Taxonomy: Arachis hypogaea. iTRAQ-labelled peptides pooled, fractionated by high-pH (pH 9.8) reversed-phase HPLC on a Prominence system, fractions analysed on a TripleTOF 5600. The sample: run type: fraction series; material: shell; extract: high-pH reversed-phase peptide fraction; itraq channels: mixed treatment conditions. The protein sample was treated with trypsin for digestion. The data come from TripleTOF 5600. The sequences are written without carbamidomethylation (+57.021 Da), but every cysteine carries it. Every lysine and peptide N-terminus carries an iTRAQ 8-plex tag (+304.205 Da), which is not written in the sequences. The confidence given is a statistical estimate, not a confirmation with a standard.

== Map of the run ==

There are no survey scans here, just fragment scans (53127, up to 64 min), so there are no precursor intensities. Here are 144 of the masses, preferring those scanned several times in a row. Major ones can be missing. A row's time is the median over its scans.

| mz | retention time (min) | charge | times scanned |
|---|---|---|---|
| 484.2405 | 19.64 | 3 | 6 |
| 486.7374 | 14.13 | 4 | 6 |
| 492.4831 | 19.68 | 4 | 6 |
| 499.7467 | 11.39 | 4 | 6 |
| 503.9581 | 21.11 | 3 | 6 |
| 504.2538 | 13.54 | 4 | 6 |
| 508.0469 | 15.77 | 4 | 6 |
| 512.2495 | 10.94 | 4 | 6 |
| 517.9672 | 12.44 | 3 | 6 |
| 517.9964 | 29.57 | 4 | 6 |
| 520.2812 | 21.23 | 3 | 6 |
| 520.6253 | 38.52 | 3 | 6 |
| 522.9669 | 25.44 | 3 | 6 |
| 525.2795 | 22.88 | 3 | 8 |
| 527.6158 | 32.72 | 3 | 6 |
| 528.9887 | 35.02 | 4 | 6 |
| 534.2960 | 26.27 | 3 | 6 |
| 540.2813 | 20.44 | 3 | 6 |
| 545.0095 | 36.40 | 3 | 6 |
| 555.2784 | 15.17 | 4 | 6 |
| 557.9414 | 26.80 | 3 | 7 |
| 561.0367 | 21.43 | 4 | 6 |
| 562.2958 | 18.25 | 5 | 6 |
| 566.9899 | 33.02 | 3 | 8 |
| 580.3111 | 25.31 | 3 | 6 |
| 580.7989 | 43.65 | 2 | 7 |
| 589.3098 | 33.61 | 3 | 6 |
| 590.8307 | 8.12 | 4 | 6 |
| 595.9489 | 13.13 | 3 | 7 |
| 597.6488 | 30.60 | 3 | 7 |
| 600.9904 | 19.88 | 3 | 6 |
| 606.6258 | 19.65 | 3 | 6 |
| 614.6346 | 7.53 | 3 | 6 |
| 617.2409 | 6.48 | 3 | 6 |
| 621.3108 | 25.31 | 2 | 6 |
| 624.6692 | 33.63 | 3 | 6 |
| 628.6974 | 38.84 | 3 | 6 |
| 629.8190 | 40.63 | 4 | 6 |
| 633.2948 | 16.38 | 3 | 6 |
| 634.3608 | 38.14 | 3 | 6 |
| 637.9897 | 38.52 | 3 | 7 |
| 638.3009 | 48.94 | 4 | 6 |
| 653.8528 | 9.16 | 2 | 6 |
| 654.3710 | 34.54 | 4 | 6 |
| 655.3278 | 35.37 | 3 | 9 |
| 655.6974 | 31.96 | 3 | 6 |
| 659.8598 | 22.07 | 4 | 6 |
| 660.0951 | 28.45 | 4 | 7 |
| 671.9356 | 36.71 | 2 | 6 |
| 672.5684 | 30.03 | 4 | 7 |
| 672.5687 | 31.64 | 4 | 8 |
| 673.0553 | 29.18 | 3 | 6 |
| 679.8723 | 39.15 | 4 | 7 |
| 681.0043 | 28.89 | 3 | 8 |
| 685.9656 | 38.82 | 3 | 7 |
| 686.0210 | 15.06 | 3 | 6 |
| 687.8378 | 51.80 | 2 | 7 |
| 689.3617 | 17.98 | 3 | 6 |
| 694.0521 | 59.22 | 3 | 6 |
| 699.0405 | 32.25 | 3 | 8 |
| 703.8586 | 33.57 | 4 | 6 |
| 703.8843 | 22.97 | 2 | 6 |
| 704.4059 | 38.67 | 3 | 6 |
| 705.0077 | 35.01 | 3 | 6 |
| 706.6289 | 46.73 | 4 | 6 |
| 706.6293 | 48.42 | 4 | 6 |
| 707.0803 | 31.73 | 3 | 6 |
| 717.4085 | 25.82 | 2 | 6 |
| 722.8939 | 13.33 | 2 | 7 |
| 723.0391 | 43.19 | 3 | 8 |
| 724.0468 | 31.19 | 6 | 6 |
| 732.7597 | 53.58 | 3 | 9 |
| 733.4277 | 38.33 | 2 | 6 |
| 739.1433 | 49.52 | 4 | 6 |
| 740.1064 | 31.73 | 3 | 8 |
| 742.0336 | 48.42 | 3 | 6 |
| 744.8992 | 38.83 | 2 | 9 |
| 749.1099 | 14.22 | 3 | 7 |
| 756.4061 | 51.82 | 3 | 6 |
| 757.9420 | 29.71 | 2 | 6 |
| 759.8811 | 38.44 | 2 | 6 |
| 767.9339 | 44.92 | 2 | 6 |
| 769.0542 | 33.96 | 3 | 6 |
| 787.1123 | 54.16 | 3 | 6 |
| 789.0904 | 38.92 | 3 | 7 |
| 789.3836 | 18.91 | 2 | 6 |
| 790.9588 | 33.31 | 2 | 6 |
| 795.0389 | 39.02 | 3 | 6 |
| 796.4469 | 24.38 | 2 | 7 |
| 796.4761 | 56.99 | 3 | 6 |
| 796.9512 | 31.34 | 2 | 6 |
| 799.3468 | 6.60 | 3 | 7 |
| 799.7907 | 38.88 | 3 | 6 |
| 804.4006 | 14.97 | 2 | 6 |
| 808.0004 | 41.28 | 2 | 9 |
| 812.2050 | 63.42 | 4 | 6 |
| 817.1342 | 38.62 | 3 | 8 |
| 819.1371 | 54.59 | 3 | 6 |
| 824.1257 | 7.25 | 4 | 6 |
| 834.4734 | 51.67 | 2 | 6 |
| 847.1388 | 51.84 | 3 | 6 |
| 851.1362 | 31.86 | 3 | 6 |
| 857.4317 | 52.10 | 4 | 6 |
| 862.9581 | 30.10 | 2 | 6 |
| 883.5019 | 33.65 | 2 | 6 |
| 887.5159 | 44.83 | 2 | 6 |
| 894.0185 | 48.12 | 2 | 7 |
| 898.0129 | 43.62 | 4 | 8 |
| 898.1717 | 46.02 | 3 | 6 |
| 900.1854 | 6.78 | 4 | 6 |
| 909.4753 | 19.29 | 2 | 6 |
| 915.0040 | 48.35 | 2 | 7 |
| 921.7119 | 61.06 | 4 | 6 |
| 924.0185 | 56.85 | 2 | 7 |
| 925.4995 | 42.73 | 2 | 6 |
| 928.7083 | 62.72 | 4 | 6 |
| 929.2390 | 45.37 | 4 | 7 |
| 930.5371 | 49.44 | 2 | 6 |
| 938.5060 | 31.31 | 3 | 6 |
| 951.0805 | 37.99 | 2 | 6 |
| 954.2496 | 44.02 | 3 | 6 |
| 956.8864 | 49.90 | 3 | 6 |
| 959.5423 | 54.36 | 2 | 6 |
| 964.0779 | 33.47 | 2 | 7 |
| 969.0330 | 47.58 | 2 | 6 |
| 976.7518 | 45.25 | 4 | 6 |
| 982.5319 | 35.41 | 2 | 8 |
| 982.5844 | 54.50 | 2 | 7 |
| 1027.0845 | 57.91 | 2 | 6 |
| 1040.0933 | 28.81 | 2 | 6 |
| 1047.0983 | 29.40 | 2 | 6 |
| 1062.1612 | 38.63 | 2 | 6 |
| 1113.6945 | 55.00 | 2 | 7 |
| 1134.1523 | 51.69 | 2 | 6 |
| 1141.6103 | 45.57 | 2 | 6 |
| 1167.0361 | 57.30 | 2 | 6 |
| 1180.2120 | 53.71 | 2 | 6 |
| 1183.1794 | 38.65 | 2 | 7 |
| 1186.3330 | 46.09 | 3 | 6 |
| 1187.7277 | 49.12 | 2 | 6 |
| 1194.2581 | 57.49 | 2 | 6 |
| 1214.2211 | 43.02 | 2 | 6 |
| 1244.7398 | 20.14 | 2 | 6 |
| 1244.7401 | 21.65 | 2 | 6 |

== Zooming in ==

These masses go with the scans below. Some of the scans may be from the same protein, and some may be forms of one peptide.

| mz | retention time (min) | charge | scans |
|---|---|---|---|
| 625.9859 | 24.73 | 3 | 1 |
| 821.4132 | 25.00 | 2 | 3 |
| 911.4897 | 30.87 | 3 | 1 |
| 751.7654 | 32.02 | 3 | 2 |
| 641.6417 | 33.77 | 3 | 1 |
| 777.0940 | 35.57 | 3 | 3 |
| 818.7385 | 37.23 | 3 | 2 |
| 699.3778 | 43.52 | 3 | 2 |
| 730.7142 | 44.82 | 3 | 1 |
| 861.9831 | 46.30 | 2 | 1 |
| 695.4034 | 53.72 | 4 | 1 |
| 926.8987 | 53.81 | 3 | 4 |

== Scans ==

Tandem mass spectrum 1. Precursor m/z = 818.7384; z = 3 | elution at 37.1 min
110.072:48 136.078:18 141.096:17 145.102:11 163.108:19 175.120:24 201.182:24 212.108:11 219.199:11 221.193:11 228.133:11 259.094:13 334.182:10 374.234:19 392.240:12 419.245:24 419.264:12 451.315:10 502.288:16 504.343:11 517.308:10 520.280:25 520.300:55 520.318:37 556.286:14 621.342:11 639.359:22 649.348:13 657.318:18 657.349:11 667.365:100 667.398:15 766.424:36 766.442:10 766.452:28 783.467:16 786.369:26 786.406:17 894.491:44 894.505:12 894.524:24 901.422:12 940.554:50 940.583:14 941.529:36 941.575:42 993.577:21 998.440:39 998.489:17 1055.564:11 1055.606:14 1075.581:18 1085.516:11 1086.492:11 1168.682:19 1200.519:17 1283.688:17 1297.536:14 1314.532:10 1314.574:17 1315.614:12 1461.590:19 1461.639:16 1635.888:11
Assignments: b3 (667.365) | b2 (520.300) | y8 (998.440) | y6 (786.369) | y1 (175.120) | b6 (993.577) | imm Y (136.078) | y10 (1200.519) | y11 (1314.574) | y12 (1461.639) | b2-H2O (502.288) | y11-NH3 (1297.536) | y4 (556.286) | b1 (392.240) | y7 (901.422) | b5 (894.505) | b4 (766.442)
Hits:
* SQFVQVFNN[+0.9840]SPDETAYFR (favoured, 80%)
From: Protein transport protein SEC23 (Ahy_A09g045916, A0A445BNI6), if the peptide is right

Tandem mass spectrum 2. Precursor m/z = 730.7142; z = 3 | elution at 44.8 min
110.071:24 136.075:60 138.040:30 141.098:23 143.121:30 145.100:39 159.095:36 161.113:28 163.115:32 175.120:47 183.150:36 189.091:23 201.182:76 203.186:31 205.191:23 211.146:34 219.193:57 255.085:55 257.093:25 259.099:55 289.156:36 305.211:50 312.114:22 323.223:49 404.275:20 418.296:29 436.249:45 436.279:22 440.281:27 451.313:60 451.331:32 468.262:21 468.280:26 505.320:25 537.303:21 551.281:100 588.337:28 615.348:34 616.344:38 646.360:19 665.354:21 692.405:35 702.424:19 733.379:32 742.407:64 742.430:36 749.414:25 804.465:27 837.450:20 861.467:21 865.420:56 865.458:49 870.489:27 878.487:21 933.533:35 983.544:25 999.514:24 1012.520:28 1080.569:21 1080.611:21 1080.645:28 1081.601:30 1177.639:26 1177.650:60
Assignments: b2 (551.281) | y6 (742.407) | y10 (1177.650) | cleaved tag (305.211) | y1 (175.120) | b1 (436.249) | y2 (289.156) | b4-H2O (733.379) | b6 (1012.520) | y4 (588.337) | y8 (983.544) | y9 (1080.611) | b3-H2O (646.360)
Hits:
* MDLSNFPPIQPGWLNR via the M+1 peak (probable, 90%)
* MDLSN[+0.9840]FPPIQPGWLNR (outside chance, 5%)
From: 2-carboxy-D-arabinitol-1-phosphatase (Ahy_A03g016999, A0A445E4X6)

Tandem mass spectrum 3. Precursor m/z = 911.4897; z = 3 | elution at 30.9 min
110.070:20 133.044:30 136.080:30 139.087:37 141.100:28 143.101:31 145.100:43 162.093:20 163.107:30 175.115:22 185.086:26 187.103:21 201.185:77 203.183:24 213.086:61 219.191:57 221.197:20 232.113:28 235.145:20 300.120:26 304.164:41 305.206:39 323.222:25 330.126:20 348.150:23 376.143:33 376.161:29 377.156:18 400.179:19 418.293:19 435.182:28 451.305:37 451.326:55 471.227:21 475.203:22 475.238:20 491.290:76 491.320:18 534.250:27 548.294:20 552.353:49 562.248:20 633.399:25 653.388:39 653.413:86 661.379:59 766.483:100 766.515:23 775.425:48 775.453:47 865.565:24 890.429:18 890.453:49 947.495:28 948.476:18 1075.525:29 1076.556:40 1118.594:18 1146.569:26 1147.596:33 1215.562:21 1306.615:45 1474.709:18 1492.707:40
Assignments: y4 (766.483) | y3 (653.413) | b1 (491.290) | y1 (451.326) | b5 (890.453) | b4 (775.453) | b9 (1306.615) | b11 (1492.707) | imm C(cam) (133.044) | b6 (947.495) | b8 (1146.569) | int SPD (300.120) | a3 (633.399) | y5 (865.565) | int GLNN[+0.9840] (400.179) | b11-H2O (1474.709) | a8 (1118.594)
Hits:
* WGLNN[+0.9840]GQACVSPDYVITTK (favoured, 75%)
From: Aldehyde dehydrogenase (Ahy_A07g033729, A0A445C9X6), if the peptide is right

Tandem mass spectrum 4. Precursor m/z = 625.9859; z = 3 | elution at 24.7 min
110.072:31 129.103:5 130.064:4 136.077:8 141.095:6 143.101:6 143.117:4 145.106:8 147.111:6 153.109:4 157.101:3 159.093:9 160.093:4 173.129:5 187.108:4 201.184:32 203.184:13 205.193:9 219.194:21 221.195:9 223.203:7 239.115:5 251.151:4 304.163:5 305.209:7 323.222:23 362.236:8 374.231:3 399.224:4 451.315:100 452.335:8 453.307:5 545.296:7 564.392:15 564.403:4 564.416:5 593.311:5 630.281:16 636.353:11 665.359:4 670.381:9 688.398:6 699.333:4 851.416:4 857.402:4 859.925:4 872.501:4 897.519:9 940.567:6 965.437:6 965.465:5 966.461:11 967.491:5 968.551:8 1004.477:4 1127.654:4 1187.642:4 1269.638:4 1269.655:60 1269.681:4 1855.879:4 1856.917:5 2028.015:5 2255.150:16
Assignments: y5 (630.281) | b4-H2O (670.381) | b1 (362.236) | cleaved tag (305.209) | b4 (688.398) | y2 (304.163) | y8 (1004.477) | y7 (857.402) | b6 (872.501)
Hits:
* GPQTLAFNLPNDER (probable, 90%)
From: Nudix hydrolase domain-containing protein (Ahy_A04g021623, A0A445DL13)

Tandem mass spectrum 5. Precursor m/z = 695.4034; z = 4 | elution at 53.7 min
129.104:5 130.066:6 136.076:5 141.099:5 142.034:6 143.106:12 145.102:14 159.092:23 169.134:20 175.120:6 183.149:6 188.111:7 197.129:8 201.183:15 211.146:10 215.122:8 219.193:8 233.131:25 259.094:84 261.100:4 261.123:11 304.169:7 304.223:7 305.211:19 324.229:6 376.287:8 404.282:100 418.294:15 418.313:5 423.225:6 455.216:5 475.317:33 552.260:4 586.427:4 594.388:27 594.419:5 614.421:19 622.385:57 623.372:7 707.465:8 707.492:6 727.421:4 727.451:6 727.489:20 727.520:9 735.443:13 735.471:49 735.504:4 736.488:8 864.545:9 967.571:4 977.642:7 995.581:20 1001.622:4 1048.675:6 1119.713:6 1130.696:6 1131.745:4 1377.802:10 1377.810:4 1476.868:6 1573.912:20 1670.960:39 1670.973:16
Assignments: b3 (622.385) | b4 (735.471) | b2 (475.317) | a3 (594.388) | y12 (1573.912) | b6 (995.581) | cleaved tag (305.211) | y13 (1670.973) | b1 (418.294) | y10 (1377.802) | y5 (864.545) | y6 (977.642) | int PPVE (423.225) | y7 (1048.675) | y8 (1119.713) | y1 (175.120) | y11 (1476.868) | int PVEE (455.216) | imm Y (136.076)
Hits:
* LGFLPYLPPVEEAAISGLKR (secure, 99%)
From: Elongation factor 1-gamma (Ahy_B08g089274, A0A444XX41)

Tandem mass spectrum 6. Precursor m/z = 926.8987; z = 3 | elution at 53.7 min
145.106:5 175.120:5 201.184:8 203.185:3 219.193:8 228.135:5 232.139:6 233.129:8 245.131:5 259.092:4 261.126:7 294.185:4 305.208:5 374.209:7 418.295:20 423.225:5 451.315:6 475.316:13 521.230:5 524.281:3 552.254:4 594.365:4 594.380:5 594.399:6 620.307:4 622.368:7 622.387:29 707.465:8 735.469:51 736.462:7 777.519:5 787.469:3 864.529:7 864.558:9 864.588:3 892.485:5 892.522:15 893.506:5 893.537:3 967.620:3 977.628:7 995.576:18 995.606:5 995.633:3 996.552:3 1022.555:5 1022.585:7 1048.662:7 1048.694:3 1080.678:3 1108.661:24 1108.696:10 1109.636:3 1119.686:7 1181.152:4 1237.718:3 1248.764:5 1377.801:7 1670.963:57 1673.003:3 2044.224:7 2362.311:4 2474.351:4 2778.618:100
Same neutral mass as scan 5, at another charge and at about the same time. Shared peaks include that scan's b4, b6, y1, y5, y6, y7, y10 and y13.
Assignments: prec (2778.618) | y13 (1670.963) | b4 (735.469) | b3 (622.387) | b7 (1108.661) | b1 (418.295) | b6 (995.576) | y14++ (892.522) | b2 (475.316) | y5 (864.558) | y7 (1048.662) | y6 (977.628) | y16++ (1022.585) | y10 (1377.801) | a3 (594.399) | y9 (1248.764) | y4 (777.519) | y1 (175.120) | int EE (259.092) | y19++ (1181.152) | y12++ (787.469)
Hits:
* LGFLPYLPPVEEAAISGLKR (secure, 99%)
From: Elongation factor 1-gamma (Ahy_B08g089274, A0A444XX41)

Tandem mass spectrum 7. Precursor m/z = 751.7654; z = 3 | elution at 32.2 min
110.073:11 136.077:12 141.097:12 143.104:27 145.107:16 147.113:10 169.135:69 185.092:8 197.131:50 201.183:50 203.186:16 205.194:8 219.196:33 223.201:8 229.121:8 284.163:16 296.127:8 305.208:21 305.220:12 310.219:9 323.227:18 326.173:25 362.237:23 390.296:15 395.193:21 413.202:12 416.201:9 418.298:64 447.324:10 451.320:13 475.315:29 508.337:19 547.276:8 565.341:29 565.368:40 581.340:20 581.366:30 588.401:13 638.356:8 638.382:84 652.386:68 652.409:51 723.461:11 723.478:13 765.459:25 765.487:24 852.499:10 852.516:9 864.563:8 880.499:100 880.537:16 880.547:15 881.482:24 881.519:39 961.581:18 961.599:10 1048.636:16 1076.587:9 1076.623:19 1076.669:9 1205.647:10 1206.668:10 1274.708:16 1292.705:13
Assignments: b5 (880.499) | b3 (638.382) | y4 (652.386) | b1 (418.298) | y3 (565.368) | b2 (581.366) | int EPV (326.173) | y5 (765.487) | y2 (508.337) | b7 (1076.623) | y8 (1048.636) | b9-H2O (1274.708) | int SPV (284.163) | a1 (390.296) | y1 (451.320) | b9 (1292.705) | imm Y (136.077) | int PVES (413.202) | y7 (961.599) | a5 (852.516)
Hits:
* LYGIEPVESPVLSGGK (secure, 99%)
From: Cysteine synthase (Ahy_A09g044323, A0A445BK32)

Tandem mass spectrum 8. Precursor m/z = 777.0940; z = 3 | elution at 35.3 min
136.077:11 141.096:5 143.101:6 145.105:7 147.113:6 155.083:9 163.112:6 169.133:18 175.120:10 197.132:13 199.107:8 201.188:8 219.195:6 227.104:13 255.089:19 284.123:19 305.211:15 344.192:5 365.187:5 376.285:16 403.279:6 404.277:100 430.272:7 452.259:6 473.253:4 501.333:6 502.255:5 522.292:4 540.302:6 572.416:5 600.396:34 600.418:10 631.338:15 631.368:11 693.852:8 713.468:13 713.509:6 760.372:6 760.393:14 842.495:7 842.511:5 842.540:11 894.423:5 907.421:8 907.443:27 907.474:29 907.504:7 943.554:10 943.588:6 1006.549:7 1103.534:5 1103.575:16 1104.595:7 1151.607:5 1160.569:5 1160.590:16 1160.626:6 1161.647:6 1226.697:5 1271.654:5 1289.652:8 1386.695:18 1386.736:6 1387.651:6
Assignments: b1 (404.277) | b3 (600.396) | y8 (907.474) | int PEG (284.123) | y13 (1386.695) | y10 (1103.575) | a1 (376.285) | y11 (1160.590) | cleaved tag (305.211) | y7 (760.393) | int PE (227.104) | b5 (842.540) | y1 (175.120) | int GP (155.083) | int TP (199.107) | y12 (1289.652) | y13++ (693.852) | y9 (1006.549) | y4 (430.272) | b2 (501.333) | int PVLET (540.302) | b6 (943.588) | y12-H2O (1271.654) | b9 (1226.697) | a3 (572.416)
Hits:
* VPVLETPEGPVFESNAIAR (secure, 99%)
From: Elongation factor 1-gamma (Ahy_B08g089274, A0A444XX41)

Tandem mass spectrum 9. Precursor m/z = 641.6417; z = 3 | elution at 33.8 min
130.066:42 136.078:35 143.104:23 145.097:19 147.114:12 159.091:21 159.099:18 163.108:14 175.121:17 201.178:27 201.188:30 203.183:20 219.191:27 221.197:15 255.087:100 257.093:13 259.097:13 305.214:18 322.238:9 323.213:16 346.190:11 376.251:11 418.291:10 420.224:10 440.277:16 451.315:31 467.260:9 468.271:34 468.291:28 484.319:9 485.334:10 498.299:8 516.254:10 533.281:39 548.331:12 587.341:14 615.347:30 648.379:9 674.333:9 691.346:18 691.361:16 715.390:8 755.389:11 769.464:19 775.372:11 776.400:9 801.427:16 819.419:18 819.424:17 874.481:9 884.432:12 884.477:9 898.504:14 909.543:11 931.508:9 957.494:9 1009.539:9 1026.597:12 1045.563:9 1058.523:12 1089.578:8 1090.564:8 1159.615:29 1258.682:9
Assignments: y4 (533.281) | imm Y (136.078) | b1 (468.271) | b2 (615.347) | imm W (159.091) | cleaved tag (305.214) | y1 (175.121) | a1 (440.277) | b3 (801.427) | a2 (587.341) | y6 (775.372) | y4-NH3 (516.254) | b4-H2O (884.477) | y8-CH4SO (957.494)
Hits:
* YFWTM[+15.9949]VNQPNFR (secure, 98%)
From: Elongation factor 1-gamma (Ahy_B08g089274, A0A444XX41)

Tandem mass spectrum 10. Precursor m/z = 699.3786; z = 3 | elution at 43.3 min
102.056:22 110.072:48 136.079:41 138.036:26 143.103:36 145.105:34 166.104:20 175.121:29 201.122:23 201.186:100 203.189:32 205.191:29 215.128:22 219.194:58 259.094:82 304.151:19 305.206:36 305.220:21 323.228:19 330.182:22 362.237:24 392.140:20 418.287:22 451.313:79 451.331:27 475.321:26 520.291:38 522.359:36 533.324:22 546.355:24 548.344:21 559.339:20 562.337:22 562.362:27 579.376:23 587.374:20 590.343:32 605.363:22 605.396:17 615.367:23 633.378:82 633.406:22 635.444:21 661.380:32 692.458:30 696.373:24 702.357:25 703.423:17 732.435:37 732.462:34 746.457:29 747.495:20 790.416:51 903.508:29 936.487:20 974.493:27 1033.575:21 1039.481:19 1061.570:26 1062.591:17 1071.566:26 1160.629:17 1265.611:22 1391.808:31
Assignments: b4 (633.378) | imm H (110.072) | b5 (732.462) | y1 (175.121) | y6 (702.357) | b4-H2O (615.367) | imm E (102.056) | y11 (1265.611) | y8 (936.487)
Hits:
* TGGLVVLSESFGHSVFR (probable, 90%)
From: a variant or close relative of Protein transport protein SEC23 (Ahy_A09g045916, A0A445BNI6)

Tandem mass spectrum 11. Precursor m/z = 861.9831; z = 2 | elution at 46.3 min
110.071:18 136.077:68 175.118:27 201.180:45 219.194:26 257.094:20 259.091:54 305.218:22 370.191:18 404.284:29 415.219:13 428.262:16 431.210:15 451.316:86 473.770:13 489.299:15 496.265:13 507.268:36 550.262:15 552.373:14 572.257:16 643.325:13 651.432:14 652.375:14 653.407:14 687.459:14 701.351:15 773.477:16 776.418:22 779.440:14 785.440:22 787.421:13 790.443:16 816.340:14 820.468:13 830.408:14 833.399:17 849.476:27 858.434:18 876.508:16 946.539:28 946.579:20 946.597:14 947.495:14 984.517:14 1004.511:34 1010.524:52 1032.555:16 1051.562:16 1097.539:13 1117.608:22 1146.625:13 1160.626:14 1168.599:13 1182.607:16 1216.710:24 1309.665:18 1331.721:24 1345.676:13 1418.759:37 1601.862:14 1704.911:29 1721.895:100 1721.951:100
Assignments: b2 (507.268) | y9 (1004.511) | y1 (175.118) | y12 (1331.721) | y11 (1216.710) | y10 (1117.608) | b7 (1051.562) | b8 (1182.607) | y8 (947.495)
Hits:
* SDVLGQFMPLVGR (favoured, 80%)
From: phosphatidate phosphatase (Ahy_B02g059221, A0A445AGE6), if the peptide is right

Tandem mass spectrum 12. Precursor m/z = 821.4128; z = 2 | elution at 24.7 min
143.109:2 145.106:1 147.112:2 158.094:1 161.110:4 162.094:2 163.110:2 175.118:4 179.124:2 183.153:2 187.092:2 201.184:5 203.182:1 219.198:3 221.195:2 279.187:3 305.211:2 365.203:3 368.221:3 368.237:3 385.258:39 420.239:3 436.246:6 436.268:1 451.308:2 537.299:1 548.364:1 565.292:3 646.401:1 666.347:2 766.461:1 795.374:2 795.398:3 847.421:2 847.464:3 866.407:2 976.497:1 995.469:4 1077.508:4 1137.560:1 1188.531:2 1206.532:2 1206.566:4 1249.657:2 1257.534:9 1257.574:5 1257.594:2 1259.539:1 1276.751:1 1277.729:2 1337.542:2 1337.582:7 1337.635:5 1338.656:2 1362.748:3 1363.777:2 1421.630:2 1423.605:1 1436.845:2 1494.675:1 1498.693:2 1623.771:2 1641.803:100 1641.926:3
Assignments: prec (1641.803) | y3 (385.258) | b1 (436.246) | b8 (1257.574) | b6 (995.469) | y1 (175.118) | y10 (1206.566) | y9 (1077.508) | b2 (565.292) | b4 (795.398) | y10-H2O (1188.531) | y7 (847.421) | b5 (866.407) | b3 (666.347) | cleaved tag (305.211) | y1-NH3 (158.094) | a2 (537.299)
Hits:
* METEAEFDPIR (secure, 99%)
From: Protein transport protein SEC23 (Ahy_A09g045916, A0A445BNI6)

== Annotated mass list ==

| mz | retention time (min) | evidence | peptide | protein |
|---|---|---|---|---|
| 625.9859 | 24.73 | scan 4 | GPQTLAFNLPNDER | Nudix hydrolase domain-containing protein (A0A445DL13) |
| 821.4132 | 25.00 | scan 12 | METEAEFDPIR | Protein transport protein SEC23 (A0A445BNI6) |
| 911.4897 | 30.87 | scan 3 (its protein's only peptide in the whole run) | WGLNN[+0.9840]GQACVSPDYVITTK (uncertain) | Aldehyde dehydrogenase (A0A445C9X6), if the peptide is right (rests on one peptide) |
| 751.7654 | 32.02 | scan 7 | LYGIEPVESPVLSGGK | Cysteine synthase (A0A445BK32) |
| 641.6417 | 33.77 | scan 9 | YFWTM[+15.9949]VNQPNFR | Elongation factor 1-gamma (A0A444XX41) |
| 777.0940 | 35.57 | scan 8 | VPVLETPEGPVFESNAIAR | Elongation factor 1-gamma (A0A444XX41) |
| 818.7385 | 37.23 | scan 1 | SQFVQVFNN[+0.9840]SPDETAYFR (uncertain) | Protein transport protein SEC23 (A0A445BNI6), if the peptide is right |
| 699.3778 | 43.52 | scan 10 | TGGLVVLSESFGHSVFR | a variant or close relative of Protein transport protein SEC23 (A0A445BNI6) |
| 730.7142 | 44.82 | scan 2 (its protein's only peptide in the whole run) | MDLSNFPPIQPGWLNR via the M+1 peak | 2-carboxy-D-arabinitol-1-phosphatase (A0A445E4X6) (rests on one peptide) |
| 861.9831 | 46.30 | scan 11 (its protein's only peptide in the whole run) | SDVLGQFMPLVGR (uncertain) | phosphatidate phosphatase (A0A445AGE6), if the peptide is right (rests on one peptide) |
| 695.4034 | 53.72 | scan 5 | LGFLPYLPPVEEAAISGLKR | Elongation factor 1-gamma (A0A444XX41) |
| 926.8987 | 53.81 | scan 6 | LGFLPYLPPVEEAAISGLKR | Elongation factor 1-gamma (A0A444XX41) |

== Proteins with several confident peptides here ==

- Scans 5, 6, 8 and 9: 3 peptides of Elongation factor 1-gamma (Ahy_B08g089274, A0A444XX41). These scans cover residues 78-96, 141-160 and 213-224 of its 445 residues.
- Scans 10 and 12: 2 peptides of Protein transport protein SEC23 (Ahy_A09g045916, A0A445BNI6) or of its close relatives. Scan 1 may belong here too.